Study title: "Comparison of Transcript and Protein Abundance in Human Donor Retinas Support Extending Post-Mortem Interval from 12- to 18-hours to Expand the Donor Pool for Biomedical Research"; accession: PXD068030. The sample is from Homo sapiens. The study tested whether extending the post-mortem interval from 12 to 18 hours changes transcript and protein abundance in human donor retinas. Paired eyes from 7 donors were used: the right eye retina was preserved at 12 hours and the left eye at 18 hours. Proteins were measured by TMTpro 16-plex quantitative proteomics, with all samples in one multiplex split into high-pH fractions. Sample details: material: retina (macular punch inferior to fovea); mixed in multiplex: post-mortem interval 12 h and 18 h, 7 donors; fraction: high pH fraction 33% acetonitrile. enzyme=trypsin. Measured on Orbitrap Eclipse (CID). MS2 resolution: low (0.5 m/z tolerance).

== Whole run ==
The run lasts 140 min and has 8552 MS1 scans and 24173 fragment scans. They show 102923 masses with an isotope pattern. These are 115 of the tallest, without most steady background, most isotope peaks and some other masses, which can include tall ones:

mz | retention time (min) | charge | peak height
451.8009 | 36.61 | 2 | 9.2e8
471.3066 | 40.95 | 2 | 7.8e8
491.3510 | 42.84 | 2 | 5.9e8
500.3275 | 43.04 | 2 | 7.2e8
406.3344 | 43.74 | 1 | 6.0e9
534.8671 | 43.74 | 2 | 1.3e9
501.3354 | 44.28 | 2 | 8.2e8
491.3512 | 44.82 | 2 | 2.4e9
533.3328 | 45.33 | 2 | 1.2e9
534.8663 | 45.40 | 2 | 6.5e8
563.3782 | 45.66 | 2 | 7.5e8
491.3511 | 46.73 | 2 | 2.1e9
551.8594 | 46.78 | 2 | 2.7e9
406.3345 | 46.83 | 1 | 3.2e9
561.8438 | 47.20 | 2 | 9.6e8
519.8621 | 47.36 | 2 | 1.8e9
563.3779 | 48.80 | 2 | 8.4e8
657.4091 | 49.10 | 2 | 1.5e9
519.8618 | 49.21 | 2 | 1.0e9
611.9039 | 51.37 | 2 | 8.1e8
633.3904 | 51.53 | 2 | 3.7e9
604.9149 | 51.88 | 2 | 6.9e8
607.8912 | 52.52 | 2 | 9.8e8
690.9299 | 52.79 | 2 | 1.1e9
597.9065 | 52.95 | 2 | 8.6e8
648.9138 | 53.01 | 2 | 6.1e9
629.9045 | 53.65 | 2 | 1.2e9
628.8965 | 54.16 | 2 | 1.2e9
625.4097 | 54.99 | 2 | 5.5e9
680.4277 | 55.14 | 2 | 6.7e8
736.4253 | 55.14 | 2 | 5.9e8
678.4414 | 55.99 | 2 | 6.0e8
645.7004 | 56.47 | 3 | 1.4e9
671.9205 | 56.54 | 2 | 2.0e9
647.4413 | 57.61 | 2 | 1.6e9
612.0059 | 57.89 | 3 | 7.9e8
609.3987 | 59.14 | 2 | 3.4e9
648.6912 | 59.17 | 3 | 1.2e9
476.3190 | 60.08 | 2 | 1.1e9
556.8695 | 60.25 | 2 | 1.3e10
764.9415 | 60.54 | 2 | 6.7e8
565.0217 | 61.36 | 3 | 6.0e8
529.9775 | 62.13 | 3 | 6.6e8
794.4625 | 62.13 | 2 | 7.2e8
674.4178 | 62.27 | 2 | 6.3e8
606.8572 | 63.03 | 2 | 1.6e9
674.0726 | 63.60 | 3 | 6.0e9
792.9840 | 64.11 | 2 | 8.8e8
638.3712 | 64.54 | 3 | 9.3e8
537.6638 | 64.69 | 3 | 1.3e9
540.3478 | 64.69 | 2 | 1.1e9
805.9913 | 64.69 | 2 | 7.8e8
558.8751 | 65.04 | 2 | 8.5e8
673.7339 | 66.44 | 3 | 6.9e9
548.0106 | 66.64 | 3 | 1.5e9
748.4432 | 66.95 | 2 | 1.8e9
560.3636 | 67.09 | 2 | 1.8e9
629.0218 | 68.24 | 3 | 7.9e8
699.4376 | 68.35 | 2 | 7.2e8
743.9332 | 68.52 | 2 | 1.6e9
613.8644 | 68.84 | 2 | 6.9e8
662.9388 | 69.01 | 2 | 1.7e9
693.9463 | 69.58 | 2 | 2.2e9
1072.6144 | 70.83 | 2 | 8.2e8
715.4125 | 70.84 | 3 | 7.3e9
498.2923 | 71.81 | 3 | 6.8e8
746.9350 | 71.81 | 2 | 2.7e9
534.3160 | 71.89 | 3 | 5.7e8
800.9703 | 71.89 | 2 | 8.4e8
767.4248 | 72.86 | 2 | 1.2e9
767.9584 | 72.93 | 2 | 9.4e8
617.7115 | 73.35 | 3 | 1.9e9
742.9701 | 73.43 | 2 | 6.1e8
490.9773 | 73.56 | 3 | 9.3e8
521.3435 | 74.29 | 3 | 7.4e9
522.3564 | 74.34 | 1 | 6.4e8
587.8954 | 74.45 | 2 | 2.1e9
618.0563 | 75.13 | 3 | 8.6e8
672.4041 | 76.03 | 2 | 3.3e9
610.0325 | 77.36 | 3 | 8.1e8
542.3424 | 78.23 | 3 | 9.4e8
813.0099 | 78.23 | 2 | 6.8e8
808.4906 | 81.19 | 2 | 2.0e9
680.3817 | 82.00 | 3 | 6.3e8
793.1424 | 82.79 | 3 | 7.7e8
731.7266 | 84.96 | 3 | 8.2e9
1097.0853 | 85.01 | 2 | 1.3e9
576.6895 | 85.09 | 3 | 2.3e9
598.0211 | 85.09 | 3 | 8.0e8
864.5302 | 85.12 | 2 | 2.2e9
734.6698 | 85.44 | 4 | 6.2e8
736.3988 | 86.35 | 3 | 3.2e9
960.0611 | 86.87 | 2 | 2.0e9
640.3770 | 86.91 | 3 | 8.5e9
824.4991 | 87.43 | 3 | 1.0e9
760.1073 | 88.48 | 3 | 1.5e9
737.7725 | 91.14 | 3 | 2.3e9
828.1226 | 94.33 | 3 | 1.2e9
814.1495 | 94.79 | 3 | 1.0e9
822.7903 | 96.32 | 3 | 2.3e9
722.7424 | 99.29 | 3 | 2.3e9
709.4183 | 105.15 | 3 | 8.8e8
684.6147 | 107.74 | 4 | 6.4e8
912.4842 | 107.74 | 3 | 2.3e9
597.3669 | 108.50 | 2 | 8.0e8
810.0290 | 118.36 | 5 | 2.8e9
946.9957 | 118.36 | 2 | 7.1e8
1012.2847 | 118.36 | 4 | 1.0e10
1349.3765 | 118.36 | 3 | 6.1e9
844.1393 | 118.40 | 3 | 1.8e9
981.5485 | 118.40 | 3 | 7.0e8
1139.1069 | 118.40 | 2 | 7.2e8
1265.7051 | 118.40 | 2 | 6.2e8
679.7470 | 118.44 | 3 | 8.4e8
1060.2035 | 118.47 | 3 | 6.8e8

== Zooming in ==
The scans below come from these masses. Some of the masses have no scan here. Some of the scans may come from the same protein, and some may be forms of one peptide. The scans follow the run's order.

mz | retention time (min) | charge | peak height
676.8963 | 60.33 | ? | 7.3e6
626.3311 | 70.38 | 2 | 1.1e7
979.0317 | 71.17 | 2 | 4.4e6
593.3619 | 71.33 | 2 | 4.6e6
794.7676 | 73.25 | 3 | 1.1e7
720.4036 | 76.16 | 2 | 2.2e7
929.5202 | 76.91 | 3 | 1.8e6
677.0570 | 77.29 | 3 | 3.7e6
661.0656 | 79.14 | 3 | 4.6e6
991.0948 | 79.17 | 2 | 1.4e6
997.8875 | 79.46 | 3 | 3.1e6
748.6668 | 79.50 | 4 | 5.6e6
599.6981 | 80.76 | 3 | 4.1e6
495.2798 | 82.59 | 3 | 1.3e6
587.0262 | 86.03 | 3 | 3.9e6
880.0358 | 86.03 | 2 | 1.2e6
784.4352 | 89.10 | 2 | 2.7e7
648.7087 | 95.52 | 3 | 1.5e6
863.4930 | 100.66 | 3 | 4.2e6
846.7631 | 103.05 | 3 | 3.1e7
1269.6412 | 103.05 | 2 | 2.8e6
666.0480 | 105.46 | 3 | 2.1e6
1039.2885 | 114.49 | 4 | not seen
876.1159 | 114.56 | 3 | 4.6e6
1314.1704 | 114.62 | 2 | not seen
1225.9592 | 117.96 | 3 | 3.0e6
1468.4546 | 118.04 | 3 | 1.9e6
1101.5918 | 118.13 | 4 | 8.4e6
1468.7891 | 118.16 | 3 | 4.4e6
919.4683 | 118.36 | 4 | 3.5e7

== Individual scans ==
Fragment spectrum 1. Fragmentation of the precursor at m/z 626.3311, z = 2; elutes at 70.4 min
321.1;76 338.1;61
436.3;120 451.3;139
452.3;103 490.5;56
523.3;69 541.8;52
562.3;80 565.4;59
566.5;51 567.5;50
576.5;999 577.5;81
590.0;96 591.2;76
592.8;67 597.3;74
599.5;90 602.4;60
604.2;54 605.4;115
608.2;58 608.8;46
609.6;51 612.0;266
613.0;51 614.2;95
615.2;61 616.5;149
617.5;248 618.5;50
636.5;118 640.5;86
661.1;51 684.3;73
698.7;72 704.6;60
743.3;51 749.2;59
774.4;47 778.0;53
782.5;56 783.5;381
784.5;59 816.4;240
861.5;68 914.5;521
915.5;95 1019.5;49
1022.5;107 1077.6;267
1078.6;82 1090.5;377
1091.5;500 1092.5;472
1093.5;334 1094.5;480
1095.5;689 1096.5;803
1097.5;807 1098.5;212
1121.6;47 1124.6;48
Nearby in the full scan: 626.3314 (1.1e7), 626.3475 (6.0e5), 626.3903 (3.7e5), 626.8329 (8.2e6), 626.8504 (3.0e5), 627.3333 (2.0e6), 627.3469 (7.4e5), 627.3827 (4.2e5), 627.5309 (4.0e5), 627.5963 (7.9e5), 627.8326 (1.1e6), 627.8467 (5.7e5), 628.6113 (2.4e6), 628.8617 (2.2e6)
What it could be:
1) (tmtpro)-MSLFMYR - high, 98%
Protein: Rod cGMP-specific 3',5'-cyclic phosphodiesterase subunit alpha (PDE6A, P16499)
What each peak is:
321.1 y2-NH3
338.1 y2
436.3 b1
523.3 b2
616.5 y4
617.5 prec-H2O(2+)
636.5 b3
783.5 b4
784.5 b4 isotope
816.4 y6
914.5 b5
915.5 b5 isotope
1077.6 b6
1078.6 b6 isotope

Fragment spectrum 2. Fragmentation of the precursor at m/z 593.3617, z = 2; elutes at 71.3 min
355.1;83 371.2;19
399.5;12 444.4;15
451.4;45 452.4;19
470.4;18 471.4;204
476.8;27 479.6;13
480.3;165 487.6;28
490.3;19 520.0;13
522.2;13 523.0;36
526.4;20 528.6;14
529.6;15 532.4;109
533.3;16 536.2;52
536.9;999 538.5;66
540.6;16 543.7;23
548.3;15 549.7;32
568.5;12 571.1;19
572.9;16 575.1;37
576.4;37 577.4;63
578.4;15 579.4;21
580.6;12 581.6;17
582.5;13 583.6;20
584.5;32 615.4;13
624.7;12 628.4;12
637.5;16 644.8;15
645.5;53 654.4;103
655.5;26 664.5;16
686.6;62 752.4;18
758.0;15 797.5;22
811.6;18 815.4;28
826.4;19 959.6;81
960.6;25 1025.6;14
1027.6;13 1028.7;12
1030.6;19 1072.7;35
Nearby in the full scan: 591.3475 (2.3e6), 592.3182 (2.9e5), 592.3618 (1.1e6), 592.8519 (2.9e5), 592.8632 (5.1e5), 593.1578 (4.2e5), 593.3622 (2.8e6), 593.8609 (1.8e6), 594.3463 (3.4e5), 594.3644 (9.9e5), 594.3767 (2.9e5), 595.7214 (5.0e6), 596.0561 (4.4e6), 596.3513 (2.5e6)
What it could be: no reliable match

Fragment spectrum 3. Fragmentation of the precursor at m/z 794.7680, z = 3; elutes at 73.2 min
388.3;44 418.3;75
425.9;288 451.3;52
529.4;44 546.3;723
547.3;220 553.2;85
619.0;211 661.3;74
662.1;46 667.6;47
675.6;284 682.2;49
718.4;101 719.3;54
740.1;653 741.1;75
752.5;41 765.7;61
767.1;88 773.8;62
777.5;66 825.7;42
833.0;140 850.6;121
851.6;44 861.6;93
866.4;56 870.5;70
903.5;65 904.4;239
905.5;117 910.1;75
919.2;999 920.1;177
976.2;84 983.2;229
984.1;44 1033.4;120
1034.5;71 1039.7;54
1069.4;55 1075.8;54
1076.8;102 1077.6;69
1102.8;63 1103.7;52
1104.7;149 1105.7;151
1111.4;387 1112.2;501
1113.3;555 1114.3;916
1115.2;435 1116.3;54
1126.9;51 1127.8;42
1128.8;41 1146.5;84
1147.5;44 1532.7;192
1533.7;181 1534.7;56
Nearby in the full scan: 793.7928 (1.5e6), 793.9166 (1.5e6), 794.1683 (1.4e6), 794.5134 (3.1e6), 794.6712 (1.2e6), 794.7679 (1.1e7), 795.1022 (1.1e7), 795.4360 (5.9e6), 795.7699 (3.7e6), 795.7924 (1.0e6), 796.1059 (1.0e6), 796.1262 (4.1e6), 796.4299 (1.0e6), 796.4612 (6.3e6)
What it could be:
1) (tmtpro)-LK(tmtpro)PGTMIEWGN(deam)NWAR - fairly high, 95%
Protein: Protein NipSnap homolog 1 (NIPSNAP1, Q9BPW8)
What each peak is:
418.3 b1
425.9 b2(2+)
546.3 y4
547.3 y4 isotope
553.2 b5(2+)
619.0 b6(2+)
661.3 y5
675.6 b7(2+)
718.4 y6
719.3 y6 isotope
740.1 b8(2+)
767.1 y13(2+)
833.0 b9(2+)
850.6 b2
851.6 b2 isotope
861.6 b10(2+)
904.4 y7
905.5 y7 isotope
910.1 b11-H2O(2+)
919.2 b11(2+)
976.2 b12(2+)
983.2 y14(2+)
1033.4 y8
1034.5 y8 isotope
1069.4 b13(2+)
1104.7 b14(2+)
1105.7 b5
1146.5 y9
1147.5 y9 isotope
1532.7 y13
1533.7 y13 isotope

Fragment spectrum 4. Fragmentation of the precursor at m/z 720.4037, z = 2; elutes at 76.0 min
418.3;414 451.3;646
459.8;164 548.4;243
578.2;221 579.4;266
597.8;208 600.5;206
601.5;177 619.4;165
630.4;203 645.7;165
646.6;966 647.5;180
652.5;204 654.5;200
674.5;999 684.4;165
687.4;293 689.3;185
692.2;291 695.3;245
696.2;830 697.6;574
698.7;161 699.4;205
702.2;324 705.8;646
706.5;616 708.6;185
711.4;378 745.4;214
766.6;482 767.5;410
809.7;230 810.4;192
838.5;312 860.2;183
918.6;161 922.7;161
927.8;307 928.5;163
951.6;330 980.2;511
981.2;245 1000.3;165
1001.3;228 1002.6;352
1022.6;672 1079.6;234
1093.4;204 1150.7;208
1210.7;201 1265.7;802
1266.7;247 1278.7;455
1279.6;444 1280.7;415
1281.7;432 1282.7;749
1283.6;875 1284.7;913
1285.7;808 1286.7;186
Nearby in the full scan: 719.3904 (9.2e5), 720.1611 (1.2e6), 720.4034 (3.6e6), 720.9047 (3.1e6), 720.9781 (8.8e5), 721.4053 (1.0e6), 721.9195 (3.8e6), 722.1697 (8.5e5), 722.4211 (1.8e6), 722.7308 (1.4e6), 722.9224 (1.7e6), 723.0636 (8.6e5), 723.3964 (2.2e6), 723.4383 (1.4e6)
What it could be:
1) (tmtpro)-LC(cam)FLLQADR - fairly high, 90%
Protein: Rod cGMP-specific 3',5'-cyclic phosphodiesterase subunit alpha (PDE6A, P16499)
What each peak is:
418.3 b1
578.2 b2
711.4 prec-H2O(2+)
838.5 b4
951.6 b5
1022.6 y8
1079.6 b6
1150.7 b7
1265.7 b8
1266.7 b8 isotope

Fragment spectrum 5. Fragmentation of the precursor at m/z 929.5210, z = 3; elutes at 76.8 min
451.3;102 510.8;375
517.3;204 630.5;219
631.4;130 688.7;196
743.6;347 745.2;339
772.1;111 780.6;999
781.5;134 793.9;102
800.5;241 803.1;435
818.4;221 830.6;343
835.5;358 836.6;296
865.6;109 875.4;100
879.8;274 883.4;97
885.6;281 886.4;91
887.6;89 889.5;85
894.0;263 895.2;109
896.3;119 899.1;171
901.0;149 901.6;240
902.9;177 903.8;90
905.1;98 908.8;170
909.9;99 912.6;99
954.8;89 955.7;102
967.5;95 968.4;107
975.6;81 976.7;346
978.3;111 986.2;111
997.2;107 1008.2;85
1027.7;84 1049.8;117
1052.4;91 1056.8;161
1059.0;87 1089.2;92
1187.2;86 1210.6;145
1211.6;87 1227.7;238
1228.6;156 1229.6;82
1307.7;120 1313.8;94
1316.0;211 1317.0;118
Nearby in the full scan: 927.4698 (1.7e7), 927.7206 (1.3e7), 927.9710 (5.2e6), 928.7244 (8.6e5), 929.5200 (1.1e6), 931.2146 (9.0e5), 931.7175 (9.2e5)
What it could be:
1) (tmtpro)-K(tmtpro)PADLQNLAPGTHPPFITFN - medium, 75%
2) other - very low, 25%
Protein: Chloride intracellular channel protein 4 (CLIC4, Q9Y696), if the peptide is right
What each peak is:
510.8 b4(2+)
688.7 b7(2+)
745.2 b8(2+)
780.6 b9(2+)
803.1 b17(3+)
818.4 y7-NH3 or y15-H2O(2+)
835.5 y7
976.7 b13(2+)
1227.7 y11
1228.6 y11 isotope

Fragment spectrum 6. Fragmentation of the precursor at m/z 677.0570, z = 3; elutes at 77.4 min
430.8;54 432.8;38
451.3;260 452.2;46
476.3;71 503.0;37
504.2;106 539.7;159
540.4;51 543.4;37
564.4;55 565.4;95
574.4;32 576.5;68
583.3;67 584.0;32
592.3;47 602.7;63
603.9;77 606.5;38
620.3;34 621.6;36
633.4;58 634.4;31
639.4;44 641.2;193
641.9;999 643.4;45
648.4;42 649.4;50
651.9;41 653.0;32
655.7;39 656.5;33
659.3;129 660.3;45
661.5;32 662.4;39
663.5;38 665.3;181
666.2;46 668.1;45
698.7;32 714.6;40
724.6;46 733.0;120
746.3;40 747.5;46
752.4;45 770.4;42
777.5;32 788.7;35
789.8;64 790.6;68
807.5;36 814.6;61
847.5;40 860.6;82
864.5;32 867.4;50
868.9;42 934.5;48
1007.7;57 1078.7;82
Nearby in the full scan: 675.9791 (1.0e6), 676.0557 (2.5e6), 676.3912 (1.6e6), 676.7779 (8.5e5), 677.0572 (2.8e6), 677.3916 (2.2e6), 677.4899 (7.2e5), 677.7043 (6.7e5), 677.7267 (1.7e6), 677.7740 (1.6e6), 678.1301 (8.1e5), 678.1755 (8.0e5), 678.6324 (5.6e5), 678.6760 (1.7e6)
What it could be:
1) (tmtpro)-SLELLFASGQNNK(tmtpro) - high, 99%
Protein: Ras-specific guanine nucleotide-releasing factor 1 (RASGRF1, Q13972)
What each peak is:
451.3 y1
452.2 y1 isotope
504.2 b6(2+)
539.7 b7(2+)
565.4 y2
641.9 y9(2+)
733.0 b11(2+)
747.5 b4
807.5 y4
860.6 b5
864.5 y5
1007.7 b6
1078.7 b7

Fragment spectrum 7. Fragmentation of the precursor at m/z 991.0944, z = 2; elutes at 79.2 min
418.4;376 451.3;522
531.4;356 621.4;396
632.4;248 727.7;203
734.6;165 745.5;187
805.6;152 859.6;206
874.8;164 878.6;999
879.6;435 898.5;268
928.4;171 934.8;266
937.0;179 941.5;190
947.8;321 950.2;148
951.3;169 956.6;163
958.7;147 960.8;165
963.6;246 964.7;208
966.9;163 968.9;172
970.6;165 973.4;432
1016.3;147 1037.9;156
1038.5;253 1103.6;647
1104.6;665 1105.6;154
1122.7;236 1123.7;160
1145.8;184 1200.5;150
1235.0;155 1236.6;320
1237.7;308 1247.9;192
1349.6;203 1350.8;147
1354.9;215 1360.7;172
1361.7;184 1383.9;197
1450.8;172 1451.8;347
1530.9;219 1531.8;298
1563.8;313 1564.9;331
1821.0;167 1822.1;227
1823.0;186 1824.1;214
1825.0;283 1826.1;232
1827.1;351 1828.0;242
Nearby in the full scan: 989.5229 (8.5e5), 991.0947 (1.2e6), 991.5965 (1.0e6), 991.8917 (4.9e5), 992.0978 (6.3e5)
What it could be:
1) (tmtpro)-ILTINEDGSLGLK(tmtpro) - high, 99%
Protein: Zinc finger protein 148 (ZNF148, Q9UQR1)
What each peak is:
418.4 b1
451.3 y1
531.4 b2
621.4 y3
632.4 b3
727.7 b4-H2O
734.6 y4
745.5 b4
859.6 b5
878.6 y6
879.6 y6 isotope
970.6 b6-H2O
1103.6 b7
1122.7 y8
1123.7 y8 isotope
1236.6 y9
1237.7 y9 isotope
1349.6 y10
1350.8 y10 isotope
1360.7 b10
1361.7 b10 isotope
1450.8 y11
1530.9 b12
1563.8 y12
1564.9 y12 isotope

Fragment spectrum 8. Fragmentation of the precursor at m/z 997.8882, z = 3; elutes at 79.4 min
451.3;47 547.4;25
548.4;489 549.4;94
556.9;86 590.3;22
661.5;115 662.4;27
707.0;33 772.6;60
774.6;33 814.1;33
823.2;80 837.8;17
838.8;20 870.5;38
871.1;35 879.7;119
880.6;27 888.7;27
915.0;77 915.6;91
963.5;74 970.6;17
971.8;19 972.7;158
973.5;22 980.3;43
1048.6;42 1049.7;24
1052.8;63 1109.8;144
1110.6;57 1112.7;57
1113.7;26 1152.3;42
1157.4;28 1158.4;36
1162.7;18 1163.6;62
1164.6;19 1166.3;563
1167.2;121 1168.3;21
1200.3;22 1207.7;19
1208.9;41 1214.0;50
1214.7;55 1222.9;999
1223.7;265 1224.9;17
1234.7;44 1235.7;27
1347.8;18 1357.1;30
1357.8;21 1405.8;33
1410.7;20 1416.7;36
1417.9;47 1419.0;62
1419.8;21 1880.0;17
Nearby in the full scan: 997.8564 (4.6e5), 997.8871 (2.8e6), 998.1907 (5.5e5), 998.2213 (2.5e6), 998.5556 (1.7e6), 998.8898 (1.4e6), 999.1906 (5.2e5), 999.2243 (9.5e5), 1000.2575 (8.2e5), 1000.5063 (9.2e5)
What it could be:
1) (tmtpro)-K(tmtpro)FLDGNEMTLADC(cam)NLLPK(tmtpro) - high, 99%
Protein: Chloride intracellular channel protein 4 (CLIC4, Q9Y696)
What each peak is:
451.3 y1
548.4 y2
549.4 y2 isotope
556.9 b4(2+)
661.5 y3
662.4 y3 isotope
707.0 b7(2+)
772.6 b8(2+)
774.6 y4
814.1 b9-H2O(2+)
823.2 b9(2+)
879.7 b10(2+)
888.7 y5
915.0 b11(2+)
963.5 b12-H2O(2+)
972.7 b12(2+)
1048.6 y6
1049.7 y6 isotope
1052.8 b13(2+)
1109.8 b14(2+)
1112.7 b4
1113.7 b4 isotope
1163.6 y7
1164.6 y7 isotope
1166.3 b15(2+)
1222.9 b16(2+)
1234.7 y8
1235.7 y8 isotope
1347.8 y9
1880.0 y14

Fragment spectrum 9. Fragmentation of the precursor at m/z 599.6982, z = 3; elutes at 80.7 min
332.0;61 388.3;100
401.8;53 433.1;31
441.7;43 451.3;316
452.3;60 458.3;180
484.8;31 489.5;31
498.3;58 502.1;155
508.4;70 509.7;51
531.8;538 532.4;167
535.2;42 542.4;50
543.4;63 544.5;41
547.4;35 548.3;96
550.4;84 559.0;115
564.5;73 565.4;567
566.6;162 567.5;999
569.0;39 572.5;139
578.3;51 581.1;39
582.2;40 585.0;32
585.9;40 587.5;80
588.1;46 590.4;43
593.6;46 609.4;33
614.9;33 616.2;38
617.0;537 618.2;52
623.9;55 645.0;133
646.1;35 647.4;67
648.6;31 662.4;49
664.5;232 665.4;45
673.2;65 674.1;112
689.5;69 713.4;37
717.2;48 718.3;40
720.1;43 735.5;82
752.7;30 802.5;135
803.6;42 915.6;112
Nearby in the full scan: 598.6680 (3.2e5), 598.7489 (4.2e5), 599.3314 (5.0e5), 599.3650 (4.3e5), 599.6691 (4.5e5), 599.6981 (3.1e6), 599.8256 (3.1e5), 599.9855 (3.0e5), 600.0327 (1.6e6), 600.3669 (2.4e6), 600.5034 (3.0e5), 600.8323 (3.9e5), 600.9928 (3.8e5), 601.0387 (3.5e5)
What it could be:
1) (tmtpro)-DVVAIIM(ox)AVNK(tmtpro) - high, 99%
Protein: Rod cGMP-specific 3',5'-cyclic phosphodiesterase subunit alpha (PDE6A, P16499)
What each peak is:
451.3 y1
452.3 y1 isotope
458.3 b6(2+)
498.3 y6(2+)
531.8 b7(2+)
547.4 y2-H2O
548.3 y2-NH3
565.4 y2
566.6 y2 isotope
567.5 b8(2+)
617.0 b9(2+)
664.5 y3
665.4 y3 isotope
674.1 b10(2+)
735.5 y4
802.5 b5
803.6 b5 isotope
915.6 b6

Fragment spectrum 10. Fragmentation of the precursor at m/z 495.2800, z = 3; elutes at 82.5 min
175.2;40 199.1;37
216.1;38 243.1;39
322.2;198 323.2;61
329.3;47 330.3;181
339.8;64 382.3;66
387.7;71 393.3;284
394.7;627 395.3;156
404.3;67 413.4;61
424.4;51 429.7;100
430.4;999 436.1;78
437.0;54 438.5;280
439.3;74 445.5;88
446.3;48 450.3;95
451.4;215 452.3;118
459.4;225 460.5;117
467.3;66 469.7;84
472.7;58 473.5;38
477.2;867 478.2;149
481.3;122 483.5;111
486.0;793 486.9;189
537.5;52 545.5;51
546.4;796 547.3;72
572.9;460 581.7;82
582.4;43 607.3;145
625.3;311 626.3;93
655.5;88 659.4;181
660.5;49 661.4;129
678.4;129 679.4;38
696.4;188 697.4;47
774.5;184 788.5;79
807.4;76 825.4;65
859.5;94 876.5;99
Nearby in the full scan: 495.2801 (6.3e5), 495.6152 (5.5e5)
What it could be:
1) (tmtpro)-AAVLEAMTAFR - high, 99%
Protein: Delta-aminolevulinic acid dehydratase (ALAD, P13716)
What each peak is:
175.2 y1
322.2 y2
393.3 y3
394.7 b5(2+)
413.4 y7(2+)
430.4 b6(2+)
469.7 y8(2+)
546.4 b3 or b8(2+)
572.9 b9-H2O(2+)
581.7 b9(2+)
607.3 y5-H2O
625.3 y5
626.3 y5 isotope
655.5 b10(2+)
659.4 b4
660.5 b4 isotope
678.4 y6-H2O
679.4 y6-H2O isotope
696.4 y6
697.4 y6 isotope
788.5 b5
807.4 y7-H2O
825.4 y7
859.5 b6

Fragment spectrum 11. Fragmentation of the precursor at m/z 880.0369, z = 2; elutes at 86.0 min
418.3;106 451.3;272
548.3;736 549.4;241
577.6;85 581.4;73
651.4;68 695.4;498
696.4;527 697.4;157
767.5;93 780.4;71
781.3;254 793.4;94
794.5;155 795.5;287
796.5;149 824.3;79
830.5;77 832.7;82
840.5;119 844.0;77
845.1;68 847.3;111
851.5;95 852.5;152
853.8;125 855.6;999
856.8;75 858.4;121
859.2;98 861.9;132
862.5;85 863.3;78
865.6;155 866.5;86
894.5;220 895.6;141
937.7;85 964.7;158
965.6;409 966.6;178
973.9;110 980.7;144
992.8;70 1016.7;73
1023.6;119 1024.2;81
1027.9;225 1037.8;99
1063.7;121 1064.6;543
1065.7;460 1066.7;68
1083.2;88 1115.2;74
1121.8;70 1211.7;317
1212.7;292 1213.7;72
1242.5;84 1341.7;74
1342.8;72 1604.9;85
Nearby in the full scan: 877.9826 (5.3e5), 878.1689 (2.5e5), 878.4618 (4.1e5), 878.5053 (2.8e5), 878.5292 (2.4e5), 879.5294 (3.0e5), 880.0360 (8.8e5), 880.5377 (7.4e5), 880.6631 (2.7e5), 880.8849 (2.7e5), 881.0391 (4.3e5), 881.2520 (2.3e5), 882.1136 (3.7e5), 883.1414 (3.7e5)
What it could be:
1) (tmtpro)-LYDVVAVFPK(tmtpro) - high, 99%
Protein: Isoform 2 of Ribonuclease P protein subunit p30 (RPP30, P78346-2) (or a close relative)
What each peak is:
418.3 b1
451.3 y1
548.3 y2
549.4 y2 isotope
581.4 b2
695.4 y3
696.4 b3
697.4 b3 isotope
767.5 a4
794.5 y4
795.5 b4
796.5 b4 isotope
865.6 y5
866.5 y5 isotope
894.5 b5
895.6 b5 isotope
964.7 y6
965.6 b6
966.6 b6 isotope
1063.7 y7
1064.6 b7
1065.7 b7 isotope
1211.7 b8
1212.7 b8 isotope
1341.7 y9
1342.8 y9 isotope

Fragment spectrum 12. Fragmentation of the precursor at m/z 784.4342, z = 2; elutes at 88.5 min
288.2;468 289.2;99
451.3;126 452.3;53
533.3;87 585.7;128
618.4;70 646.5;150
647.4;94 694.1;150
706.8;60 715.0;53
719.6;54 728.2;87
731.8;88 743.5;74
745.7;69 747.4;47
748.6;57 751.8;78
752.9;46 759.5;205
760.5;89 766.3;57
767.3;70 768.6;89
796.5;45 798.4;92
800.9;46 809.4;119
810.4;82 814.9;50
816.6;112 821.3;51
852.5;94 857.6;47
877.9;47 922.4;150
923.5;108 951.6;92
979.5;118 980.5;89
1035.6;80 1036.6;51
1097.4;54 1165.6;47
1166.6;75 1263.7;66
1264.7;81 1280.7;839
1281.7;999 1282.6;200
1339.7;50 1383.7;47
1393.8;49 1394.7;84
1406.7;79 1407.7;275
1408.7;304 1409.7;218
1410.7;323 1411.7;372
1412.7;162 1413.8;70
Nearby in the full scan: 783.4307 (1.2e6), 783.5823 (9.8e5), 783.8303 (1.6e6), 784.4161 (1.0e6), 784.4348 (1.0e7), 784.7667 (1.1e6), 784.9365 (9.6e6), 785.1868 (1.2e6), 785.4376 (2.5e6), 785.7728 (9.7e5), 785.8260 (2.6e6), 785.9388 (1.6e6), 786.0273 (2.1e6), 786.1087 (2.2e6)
What it could be:
1) (tmtpro)-PMILGYWDIR - high, 99%
Protein: Glutathione S-transferase Mu 1 (GSTM1, P09488)
What each peak is:
288.2 y2
533.3 b2
618.4 a3
646.5 b3
759.5 b4
760.5 b4 isotope
798.4 b5-H2O
809.4 y6
816.6 b5
922.4 y7
923.5 y7 isotope
951.6 a6
979.5 b6
980.5 b6 isotope
1035.6 y8
1036.6 y8 isotope
1165.6 b7
1166.6 y9
1280.7 b8
1393.8 b9

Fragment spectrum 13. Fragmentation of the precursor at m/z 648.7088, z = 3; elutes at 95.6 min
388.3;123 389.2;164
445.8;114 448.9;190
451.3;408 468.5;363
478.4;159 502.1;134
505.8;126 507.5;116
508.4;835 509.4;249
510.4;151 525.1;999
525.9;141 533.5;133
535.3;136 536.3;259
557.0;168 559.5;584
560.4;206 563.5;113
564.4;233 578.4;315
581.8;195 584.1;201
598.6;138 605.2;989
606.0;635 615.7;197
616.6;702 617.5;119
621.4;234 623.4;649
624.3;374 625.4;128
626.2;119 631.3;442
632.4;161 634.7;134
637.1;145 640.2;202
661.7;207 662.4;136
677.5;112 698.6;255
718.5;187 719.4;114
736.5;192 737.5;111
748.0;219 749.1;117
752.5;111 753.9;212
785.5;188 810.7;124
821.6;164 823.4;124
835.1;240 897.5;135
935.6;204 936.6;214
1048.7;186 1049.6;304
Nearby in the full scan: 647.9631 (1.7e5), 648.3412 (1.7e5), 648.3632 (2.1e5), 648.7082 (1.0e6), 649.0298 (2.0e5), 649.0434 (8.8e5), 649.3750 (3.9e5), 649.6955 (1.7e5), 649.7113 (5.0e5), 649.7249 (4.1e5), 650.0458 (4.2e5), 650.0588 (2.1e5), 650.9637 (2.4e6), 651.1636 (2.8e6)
What it could be:
1) (tmtpro)-LADFALLC(cam)LDGK(tmtpro) - high, 99%
Protein: Lactotransferrin (LTF, P02788)
What each peak is:
451.3 y1
468.5 b6(2+)
508.4 y2
509.4 y2 isotope
525.1 b7(2+)
605.2 b8(2+)
623.4 y3
736.5 y4
737.5 y4 isotope
935.6 b6
1048.7 b7

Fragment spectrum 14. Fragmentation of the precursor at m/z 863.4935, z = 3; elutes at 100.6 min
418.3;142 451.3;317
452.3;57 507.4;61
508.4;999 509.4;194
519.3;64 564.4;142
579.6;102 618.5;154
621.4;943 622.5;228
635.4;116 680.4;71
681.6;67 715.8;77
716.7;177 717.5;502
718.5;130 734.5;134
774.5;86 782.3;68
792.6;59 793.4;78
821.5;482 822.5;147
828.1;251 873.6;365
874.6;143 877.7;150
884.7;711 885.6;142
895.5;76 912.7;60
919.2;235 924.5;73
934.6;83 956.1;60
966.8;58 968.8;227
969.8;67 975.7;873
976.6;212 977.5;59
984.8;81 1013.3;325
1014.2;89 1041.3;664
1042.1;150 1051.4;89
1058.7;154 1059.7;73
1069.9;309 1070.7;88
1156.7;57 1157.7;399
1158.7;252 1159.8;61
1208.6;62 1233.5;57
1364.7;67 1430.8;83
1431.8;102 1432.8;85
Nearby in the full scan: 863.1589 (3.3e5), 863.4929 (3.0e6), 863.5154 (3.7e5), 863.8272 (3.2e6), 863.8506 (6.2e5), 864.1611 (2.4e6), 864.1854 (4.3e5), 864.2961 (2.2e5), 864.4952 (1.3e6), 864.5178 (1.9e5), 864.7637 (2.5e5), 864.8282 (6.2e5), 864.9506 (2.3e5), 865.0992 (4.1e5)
What it could be:
1) (tmtpro)-ITVVGVGQVGM(ox)AC(triox)AISILGK(tmtpro) - fairly high, 90%
Protein: L-lactate dehydrogenase B chain (LDHB, P07195)
What each peak is:
418.3 b1
451.3 y1
452.3 y1 isotope
508.4 y2
509.4 y2 isotope
519.3 b2
618.5 b3
621.4 y3
622.5 y3 isotope
716.7 y11(2+) or b12(2+)
717.5 b4
718.5 b4 isotope
734.5 y4
774.5 b5
792.6 b13(2+)
821.5 y5
822.5 y5 isotope
828.1 b14(2+)
873.6 b6
874.6 b6 isotope
884.7 b15(2+)
912.7 b7-H2O
919.2 b16-H2O(2+)
934.6 y6
975.7 b17-H2O(2+)
984.8 b17(2+)
1041.3 b18(2+)
1058.7 b8
1059.7 b8 isotope
1069.9 b19(2+)
1156.7 y8
1157.7 b9
1158.7 b9 isotope
1431.8 y11

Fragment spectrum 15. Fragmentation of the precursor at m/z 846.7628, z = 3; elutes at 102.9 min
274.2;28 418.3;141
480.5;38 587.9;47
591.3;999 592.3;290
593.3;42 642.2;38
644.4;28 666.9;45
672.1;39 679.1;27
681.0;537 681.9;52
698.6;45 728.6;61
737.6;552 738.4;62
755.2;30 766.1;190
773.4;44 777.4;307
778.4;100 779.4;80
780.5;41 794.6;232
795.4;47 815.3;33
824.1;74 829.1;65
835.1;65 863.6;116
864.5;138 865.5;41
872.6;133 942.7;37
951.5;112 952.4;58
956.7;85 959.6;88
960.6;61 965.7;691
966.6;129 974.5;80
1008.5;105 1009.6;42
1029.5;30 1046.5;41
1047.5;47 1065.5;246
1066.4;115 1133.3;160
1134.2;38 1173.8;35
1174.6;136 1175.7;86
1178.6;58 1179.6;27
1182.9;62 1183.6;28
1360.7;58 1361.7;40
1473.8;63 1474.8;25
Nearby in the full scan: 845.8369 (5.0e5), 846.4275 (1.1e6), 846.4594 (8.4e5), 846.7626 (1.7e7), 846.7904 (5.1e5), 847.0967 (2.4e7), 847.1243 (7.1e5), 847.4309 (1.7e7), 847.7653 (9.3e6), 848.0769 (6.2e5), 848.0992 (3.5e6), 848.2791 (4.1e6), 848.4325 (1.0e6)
What it could be:
1) (tmtpro)-LPEEWSQWLGGSSWPGYVR - high, 99%
Protein: Heat shock protein beta-1 (HSPB1, P04792)
What each peak is:
274.2 y2
418.3 b1
591.3 y5
592.3 y5 isotope
644.4 b3
681.0 b8(2+)
737.6 b9(2+)
766.1 b10(2+)
773.4 b4
777.4 y6
778.4 y6 isotope
794.6 b11(2+)
829.1 b12-H2O(2+)
864.5 y7
865.5 y7 isotope
872.6 b13-H2O(2+)
951.5 y8
952.4 y8 isotope
959.6 b5
960.6 b5 isotope
965.7 b14-H2O(2+)
974.5 b14(2+)
1008.5 y9
1009.6 y9 isotope
1046.5 b6
1047.5 y10-H2O
1065.5 y10
1066.4 y10 isotope
1133.3 b17(2+)
1174.6 b7
1175.7 b7 isotope
1178.6 y11
1179.6 y11 isotope
1360.7 b8
1361.7 b8 isotope
1473.8 b9

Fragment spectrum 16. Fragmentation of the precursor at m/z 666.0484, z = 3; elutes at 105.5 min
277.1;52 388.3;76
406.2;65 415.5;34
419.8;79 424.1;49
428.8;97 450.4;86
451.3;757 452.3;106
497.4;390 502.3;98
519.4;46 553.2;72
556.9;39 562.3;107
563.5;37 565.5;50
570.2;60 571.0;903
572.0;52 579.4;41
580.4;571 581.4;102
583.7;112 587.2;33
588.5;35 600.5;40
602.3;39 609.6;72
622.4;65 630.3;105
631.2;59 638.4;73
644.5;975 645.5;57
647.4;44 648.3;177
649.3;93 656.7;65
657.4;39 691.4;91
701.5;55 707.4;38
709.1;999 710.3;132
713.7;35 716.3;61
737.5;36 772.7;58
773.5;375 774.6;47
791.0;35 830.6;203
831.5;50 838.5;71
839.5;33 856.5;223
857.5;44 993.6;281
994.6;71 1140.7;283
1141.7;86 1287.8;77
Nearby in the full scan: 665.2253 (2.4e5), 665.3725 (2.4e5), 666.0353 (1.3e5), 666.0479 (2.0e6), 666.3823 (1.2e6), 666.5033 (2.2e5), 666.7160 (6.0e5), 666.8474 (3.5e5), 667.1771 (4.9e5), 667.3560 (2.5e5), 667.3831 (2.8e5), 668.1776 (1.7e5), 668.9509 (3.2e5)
What it could be:
1) (tmtpro)-VLALEYFFEEK(tmtpro) - high, 99%
Protein: Copine-6 (CPNE6, O95741)
What each peak is:
428.8 y4(2+)
451.3 y1
452.3 y1 isotope
497.4 b6(2+)
502.3 y5(2+)
571.0 b7(2+)
580.4 y2
581.4 y2 isotope
583.7 y6(2+)
588.5 b3
644.5 b8(2+)
648.3 y7(2+)
691.4 y3-H2O
701.5 b4
709.1 b9(2+)
773.5 b10(2+)
830.6 b5
831.5 b5 isotope
838.5 y4-H2O
856.5 y4
857.5 y4 isotope
993.6 b6
994.6 b6 isotope
1140.7 b7
1141.7 b7 isotope
1287.8 b8

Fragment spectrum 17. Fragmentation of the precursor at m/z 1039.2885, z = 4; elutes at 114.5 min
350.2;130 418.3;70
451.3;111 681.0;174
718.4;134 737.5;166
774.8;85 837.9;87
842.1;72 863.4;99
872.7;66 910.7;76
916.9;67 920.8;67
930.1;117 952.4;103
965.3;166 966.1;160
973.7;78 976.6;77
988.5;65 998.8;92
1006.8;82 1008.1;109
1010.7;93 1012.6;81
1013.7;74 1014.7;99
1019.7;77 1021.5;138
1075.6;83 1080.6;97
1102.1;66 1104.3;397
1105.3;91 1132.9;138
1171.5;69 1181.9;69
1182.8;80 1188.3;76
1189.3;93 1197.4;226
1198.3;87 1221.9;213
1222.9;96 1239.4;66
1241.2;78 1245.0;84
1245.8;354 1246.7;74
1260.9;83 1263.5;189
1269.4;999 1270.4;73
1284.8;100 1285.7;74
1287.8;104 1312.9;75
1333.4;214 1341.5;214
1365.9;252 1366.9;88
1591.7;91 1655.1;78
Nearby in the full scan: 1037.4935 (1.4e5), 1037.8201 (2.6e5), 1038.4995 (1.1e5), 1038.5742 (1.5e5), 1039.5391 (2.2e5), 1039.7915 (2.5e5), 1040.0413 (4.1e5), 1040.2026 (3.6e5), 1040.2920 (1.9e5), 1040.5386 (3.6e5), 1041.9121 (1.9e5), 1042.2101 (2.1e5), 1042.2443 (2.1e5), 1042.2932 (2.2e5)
Against scan 15, the neutral mass is about 1615.86 Da heavier. The peaks in common include scan 15's b1, b8(2+) and b9(2+).
What it could be:
1) (tmtpro)-LPEEWSQWLGGSSWPGYVRPLPPAAIESPAVAAPAY - fairly high, 90%
Protein: Heat shock protein beta-1 (HSPB1, P04792)
What each peak is:
350.2 y3
418.3 b1
681.0 b8(2+)
737.5 b9(2+)
1104.3 y22(2+)
1182.8 b18(2+)
1188.3 y23-H2O(2+)
1197.4 y23(2+)
1260.9 b19(2+)
1312.9 y26(2+)
1341.5 y27(2+)
1365.9 b21(2+)
1655.1 b27(2+)

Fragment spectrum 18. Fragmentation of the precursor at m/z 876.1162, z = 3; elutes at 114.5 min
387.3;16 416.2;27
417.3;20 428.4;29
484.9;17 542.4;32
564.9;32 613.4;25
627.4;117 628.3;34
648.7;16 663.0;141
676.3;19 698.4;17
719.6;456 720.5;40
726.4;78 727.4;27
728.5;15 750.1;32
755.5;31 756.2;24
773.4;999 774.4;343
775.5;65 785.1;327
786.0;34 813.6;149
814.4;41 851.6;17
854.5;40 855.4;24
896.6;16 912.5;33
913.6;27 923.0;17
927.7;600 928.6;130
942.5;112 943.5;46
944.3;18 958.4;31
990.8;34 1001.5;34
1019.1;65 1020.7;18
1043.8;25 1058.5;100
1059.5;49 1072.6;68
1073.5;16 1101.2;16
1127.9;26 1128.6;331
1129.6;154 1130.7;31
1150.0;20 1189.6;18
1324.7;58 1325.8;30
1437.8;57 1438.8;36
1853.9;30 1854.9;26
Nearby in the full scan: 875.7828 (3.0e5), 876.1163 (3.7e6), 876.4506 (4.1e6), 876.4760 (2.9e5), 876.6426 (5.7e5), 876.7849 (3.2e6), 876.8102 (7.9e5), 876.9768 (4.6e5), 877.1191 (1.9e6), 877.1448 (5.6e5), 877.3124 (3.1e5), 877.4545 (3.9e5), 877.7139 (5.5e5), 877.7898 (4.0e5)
What it could be:
1) (tmtpro)-EFFDVWPVLMGEVPPYSGPR - high, 99%
Protein: Rod cGMP-specific 3',5'-cyclic phosphodiesterase subunit alpha (PDE6A, P16499)
What each peak is:
416.2 y4
663.0 b8(2+)
676.3 y6
719.6 b9(2+)
750.1 y14(2+)
755.5 y7-H2O
773.4 y7
774.4 y7 isotope
785.1 b10(2+)
813.6 b11(2+)
854.5 y8-H2O
927.7 b13(2+)
942.5 b5
943.5 b5 isotope
1001.5 y9
1058.5 y10
1059.5 y10 isotope
1128.6 b6
1129.6 b6 isotope
1189.6 y11
1324.7 b8
1325.8 b8 isotope
1437.8 b9
1438.8 b9 isotope
1853.9 b13
1854.9 b13 isotope

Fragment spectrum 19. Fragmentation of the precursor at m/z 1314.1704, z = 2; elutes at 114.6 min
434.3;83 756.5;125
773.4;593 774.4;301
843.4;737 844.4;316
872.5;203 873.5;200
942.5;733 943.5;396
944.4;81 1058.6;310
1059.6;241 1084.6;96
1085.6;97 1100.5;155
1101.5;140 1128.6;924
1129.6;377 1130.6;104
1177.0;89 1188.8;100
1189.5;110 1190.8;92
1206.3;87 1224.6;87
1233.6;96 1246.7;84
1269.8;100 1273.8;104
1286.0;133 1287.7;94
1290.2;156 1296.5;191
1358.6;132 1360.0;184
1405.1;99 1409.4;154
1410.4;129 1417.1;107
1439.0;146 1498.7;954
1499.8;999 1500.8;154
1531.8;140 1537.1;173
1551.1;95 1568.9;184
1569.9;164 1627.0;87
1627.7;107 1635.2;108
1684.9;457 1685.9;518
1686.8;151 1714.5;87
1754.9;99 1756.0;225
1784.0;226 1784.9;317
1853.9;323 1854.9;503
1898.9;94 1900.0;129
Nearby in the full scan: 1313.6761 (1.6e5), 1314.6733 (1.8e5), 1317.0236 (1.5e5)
What it could be:
1) (tmtpro)-EFFDVWPVLMGEVPPYSGPR picked at isotope +1 - fairly high, 90%
Protein: Rod cGMP-specific 3',5'-cyclic phosphodiesterase subunit alpha (PDE6A, P16499)
What each peak is:
434.3 b1
773.4 y7
774.4 y7 isotope
843.4 b4
844.4 b4 isotope
872.5 y8
942.5 b5
943.5 b5 isotope
1058.6 y10
1059.6 y10 isotope
1100.5 a6
1128.6 b6
1129.6 b6 isotope
1189.5 y11
1498.7 y14
1499.8 y14 isotope
1568.9 b10
1569.9 b10 isotope
1684.9 y15
1685.9 y15 isotope
1754.9 b12
1784.0 y16
1853.9 b13
1898.9 y17
1900.0 y17 isotope

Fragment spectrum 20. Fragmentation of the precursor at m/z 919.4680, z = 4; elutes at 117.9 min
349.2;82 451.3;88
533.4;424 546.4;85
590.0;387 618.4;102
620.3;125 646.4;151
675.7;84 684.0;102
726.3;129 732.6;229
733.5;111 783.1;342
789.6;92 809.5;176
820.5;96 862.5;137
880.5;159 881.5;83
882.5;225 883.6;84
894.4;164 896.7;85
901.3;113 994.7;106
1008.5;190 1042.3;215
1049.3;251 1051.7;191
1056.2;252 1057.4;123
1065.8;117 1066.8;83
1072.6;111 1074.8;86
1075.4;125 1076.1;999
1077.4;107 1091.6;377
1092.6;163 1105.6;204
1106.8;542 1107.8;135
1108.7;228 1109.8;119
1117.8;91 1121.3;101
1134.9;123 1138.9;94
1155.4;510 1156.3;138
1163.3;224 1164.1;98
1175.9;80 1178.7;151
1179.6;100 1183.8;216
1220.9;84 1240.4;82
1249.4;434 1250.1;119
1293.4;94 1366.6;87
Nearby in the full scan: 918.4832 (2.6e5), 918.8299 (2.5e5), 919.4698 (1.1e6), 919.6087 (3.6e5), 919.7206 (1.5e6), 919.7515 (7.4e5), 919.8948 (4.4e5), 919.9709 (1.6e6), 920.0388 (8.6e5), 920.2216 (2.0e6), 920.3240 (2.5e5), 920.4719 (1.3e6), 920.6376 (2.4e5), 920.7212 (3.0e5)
What it could be:
1) (tmtpro)-DLLYAQGLGDITDMTNALVGMSPSSSLSALSSR - high, 99%
Protein: Kinesin-like protein KIF1A (KIF1A, Q12756)
What each peak is:
349.2 y3
533.4 y5 or b2
546.4 y11(2+)
590.0 y12(2+) or b8(2+)
618.4 a3
620.3 y6
646.4 b3
684.0 y14(2+)
783.1 b12(2+)
809.5 b4
820.5 y8
862.5 b5-H2O
880.5 b5
881.5 b5 isotope
882.5 y18(2+)
1008.5 b6
1049.3 b17(2+)
1056.2 y21(2+)
1091.6 y11
1092.6 y11 isotope
1105.6 b18(2+)
1106.8 y22(2+)
1155.4 b19(2+)
1163.3 y23(2+)
1178.7 y12 or b8
1183.8 b20(2+)
1220.9 y24(2+)
1249.4 b21(2+) or y25(2+)
1366.6 y14

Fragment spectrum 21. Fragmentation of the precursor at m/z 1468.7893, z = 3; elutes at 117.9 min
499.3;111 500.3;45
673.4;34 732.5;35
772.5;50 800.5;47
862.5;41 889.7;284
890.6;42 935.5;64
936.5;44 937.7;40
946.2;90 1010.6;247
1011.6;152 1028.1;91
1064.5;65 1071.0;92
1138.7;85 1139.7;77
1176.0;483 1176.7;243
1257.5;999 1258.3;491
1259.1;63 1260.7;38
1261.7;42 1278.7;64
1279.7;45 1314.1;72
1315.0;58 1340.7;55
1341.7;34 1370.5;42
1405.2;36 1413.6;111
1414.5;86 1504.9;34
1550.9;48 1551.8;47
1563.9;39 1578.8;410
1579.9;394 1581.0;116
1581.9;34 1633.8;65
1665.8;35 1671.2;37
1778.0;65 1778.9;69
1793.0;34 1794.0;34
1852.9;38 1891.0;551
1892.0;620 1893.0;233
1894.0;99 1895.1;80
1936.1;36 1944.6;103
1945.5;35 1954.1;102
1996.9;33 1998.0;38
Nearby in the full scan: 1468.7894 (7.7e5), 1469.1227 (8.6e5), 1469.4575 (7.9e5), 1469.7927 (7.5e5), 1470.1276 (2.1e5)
What it could be:
1) (tmtpro)-AWQTATTTLNASNLIYPIFVTDVPDDIQPITSLPGVAR picked at isotope +1 - medium, 75%
2) (tmtpro)-AWQTATTTLNASN(deam)LIYPIFVTDVPDDIQPITSLPGVAR - very low, 10%
3) (tmtpro)-AWQTATTTLN(deam)ASNLIYPIFVTDVPDDIQPITSLPGVAR - very low, 5%
Protein: Delta-aminolevulinic acid dehydratase (ALAD, P13716)
What each peak is (best match):
499.3 y5
500.3 y5 isotope
673.4 b3-NH3
800.5 y8
862.5 b5
889.7 b14(2+)
935.5 a6
946.2 b15(2+)
1010.6 y10
1011.6 y10 isotope
1064.5 b7
1071.0 y20(2+)
1138.7 y11
1139.7 y11 isotope
1176.0 y22(2+)
1257.5 y23(2+)
1260.7 b9-H2O
1261.7 b9-NH3
1278.7 b9
1279.7 b9 isotope
1370.5 y25(2+)
1413.6 b23(2+)
1550.9 b12
1551.8 b12 isotope
1578.8 y15
1579.9 y15 isotope
1778.0 b14
1778.9 b14 isotope
1793.0 y17
1794.0 y17 isotope
1852.9 b31(2+)
1891.0 b15
1892.0 b15 isotope

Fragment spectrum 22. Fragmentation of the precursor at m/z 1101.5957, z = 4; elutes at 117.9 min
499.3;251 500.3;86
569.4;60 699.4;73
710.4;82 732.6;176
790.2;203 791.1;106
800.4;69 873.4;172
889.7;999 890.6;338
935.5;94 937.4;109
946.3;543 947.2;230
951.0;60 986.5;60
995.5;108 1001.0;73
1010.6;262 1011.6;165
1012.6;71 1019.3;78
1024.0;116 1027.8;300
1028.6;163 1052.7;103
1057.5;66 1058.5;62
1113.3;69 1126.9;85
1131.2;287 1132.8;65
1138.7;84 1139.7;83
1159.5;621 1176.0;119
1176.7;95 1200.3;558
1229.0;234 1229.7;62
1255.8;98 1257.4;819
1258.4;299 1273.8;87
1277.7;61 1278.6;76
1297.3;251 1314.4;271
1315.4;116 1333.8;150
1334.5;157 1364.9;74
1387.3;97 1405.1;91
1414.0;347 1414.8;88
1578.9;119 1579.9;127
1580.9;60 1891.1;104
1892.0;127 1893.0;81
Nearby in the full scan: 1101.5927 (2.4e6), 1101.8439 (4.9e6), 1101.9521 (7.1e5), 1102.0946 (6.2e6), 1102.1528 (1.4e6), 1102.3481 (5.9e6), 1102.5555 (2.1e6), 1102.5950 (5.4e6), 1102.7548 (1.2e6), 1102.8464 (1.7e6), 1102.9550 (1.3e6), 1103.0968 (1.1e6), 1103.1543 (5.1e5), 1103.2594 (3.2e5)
What it could be:
1) (tmtpro)-AWQTATTTLNASNLIYPIFVTDVPDDIQPITSLPGVAR - fairly high, 90%
Protein: Delta-aminolevulinic acid dehydratase (ALAD, P13716)
What each peak is:
499.3 y5
500.3 y5 isotope
699.4 y7
732.6 b11(2+) or y14-H2O(2+)
790.2 y15(2+)
800.4 y8
889.7 b14(2+)
935.5 a6
946.3 b15(2+) or b6-NH3
1010.6 y10
1011.6 y10 isotope
1027.8 b16(2+)
1132.8 b18(2+)
1138.7 y11
1176.0 y22(2+)
1255.8 b20(2+)
1257.4 y23(2+)
1278.6 b9
1297.3 b21-H2O(2+)
1578.9 y15
1579.9 y15 isotope
1891.1 b15
1892.0 b15 isotope

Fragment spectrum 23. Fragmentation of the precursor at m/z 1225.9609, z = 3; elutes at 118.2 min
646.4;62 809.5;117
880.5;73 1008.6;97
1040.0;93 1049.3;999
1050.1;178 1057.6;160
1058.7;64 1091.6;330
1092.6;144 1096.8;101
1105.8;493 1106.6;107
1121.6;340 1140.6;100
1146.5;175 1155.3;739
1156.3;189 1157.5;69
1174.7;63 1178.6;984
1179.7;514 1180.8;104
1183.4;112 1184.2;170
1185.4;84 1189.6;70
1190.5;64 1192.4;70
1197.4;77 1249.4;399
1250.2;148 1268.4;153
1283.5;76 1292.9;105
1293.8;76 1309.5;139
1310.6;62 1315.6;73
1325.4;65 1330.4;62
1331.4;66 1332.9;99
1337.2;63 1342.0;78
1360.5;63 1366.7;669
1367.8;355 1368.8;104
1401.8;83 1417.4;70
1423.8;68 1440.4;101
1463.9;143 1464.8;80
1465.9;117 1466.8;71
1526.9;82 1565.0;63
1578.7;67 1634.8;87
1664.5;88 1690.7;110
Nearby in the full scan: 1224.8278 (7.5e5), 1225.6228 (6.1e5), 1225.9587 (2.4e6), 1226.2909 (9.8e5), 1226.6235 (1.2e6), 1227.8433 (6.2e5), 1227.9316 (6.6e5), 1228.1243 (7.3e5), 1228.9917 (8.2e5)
What it could be:
1) (tmtpro)-DLLYAQGLGDITDMTNALVGMSPSSSLSALSSR picked at isotope +1 - fairly high, 90%
Protein: Kinesin-like protein KIF1A (KIF1A, Q12756)
What each peak is:
646.4 b3
809.5 b4
880.5 b5
1008.6 b6
1040.0 b17-H2O(2+)
1049.3 b17(2+)
1091.6 y11
1092.6 y11 isotope
1096.8 b18-H2O(2+)
1105.8 b18(2+)
1155.3 b19(2+)
1174.7 b20-H2O(2+)
1178.6 y12
1179.7 y12 isotope
1249.4 b21(2+) or y25(2+)
1292.9 b22(2+)
1366.7 y14
1367.8 y14 isotope
1463.9 b11
1464.8 b11 isotope
1465.9 y15
1466.8 y15 isotope
1565.0 b12
1578.7 y16

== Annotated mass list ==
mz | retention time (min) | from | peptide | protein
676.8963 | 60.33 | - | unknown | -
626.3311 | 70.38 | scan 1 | (tmtpro)-MSLFMYR | PDE6A
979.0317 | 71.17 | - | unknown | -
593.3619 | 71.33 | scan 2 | unknown | -
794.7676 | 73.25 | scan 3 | (tmtpro)-LK(tmtpro)PGTMIEWGN(deam)NWAR | NIPSNAP1
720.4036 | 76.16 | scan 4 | (tmtpro)-LC(cam)FLLQADR | PDE6A
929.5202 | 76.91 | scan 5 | (tmtpro)-K(tmtpro)PADLQNLAPGTHPPFITFN (uncertain) | CLIC4, if the peptide is right
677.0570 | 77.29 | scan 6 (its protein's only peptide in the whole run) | (tmtpro)-SLELLFASGQNNK(tmtpro) | RASGRF1 (rests on one peptide)
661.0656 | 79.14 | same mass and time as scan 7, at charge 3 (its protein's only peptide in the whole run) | (tmtpro)-ILTINEDGSLGLK(tmtpro) | ZNF148 (rests on one peptide)
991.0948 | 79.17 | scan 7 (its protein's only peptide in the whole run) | (tmtpro)-ILTINEDGSLGLK(tmtpro) | ZNF148 (rests on one peptide)
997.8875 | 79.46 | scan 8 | (tmtpro)-K(tmtpro)FLDGNEMTLADC(cam)NLLPK(tmtpro) | CLIC4
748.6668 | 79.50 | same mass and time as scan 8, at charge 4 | (tmtpro)-K(tmtpro)FLDGNEMTLADC(cam)NLLPK(tmtpro) | CLIC4
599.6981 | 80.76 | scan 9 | (tmtpro)-DVVAIIM(ox)AVNK(tmtpro) | PDE6A
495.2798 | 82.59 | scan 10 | (tmtpro)-AAVLEAMTAFR | ALAD
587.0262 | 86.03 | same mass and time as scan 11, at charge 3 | (tmtpro)-LYDVVAVFPK(tmtpro) | RPP30 (or a close relative)
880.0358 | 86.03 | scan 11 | (tmtpro)-LYDVVAVFPK(tmtpro) | RPP30 (or a close relative)
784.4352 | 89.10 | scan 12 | (tmtpro)-PMILGYWDIR | GSTM1
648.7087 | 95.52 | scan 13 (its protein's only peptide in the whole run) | (tmtpro)-LADFALLC(cam)LDGK(tmtpro) | LTF (rests on one peptide)
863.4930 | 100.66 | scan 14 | (tmtpro)-ITVVGVGQVGM(ox)AC(triox)AISILGK(tmtpro) | LDHB
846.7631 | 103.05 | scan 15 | (tmtpro)-LPEEWSQWLGGSSWPGYVR | HSPB1
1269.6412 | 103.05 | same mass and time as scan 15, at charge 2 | (tmtpro)-LPEEWSQWLGGSSWPGYVR | HSPB1
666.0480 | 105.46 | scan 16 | (tmtpro)-VLALEYFFEEK(tmtpro) | CPNE6
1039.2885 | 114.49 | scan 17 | (tmtpro)-LPEEWSQWLGGSSWPGYVRPLPPAAIESPAVAAPAY | HSPB1
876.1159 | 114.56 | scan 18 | (tmtpro)-EFFDVWPVLMGEVPPYSGPR | PDE6A
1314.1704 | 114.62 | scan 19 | (tmtpro)-EFFDVWPVLMGEVPPYSGPR picked at isotope +1 | PDE6A
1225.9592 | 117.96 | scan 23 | (tmtpro)-DLLYAQGLGDITDMTNALVGMSPSSSLSALSSR picked at isotope +1 | KIF1A
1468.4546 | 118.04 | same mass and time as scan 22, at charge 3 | (tmtpro)-AWQTATTTLNASNLIYPIFVTDVPDDIQPITSLPGVAR | ALAD
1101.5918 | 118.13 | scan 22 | (tmtpro)-AWQTATTTLNASNLIYPIFVTDVPDDIQPITSLPGVAR | ALAD
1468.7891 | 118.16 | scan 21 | (tmtpro)-AWQTATTTLNASNLIYPIFVTDVPDDIQPITSLPGVAR picked at isotope +1 (uncertain) | ALAD
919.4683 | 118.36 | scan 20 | (tmtpro)-DLLYAQGLGDITDMTNALVGMSPSSSLSALSSR | KIF1A

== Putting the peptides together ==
- Scans 1, 4, 9, 18 and 19: 4 peptides of Rod cGMP-specific 3',5'-cyclic phosphodiesterase subunit alpha (PDE6A, P16499). These scans cover residues 85-100, 187-197 and 287-306 of its 860 residues.
- Scans 10, 21 and 22: 2 peptides of Delta-aminolevulinic acid dehydratase (ALAD, P13716). These scans cover residues 18-55 and 298-308 of its 330 residues.
- Scans 15 and 17: 2 peptides of Heat shock protein beta-1 (HSPB1, P04792). These scans cover residues 38-73 of its 205 residues.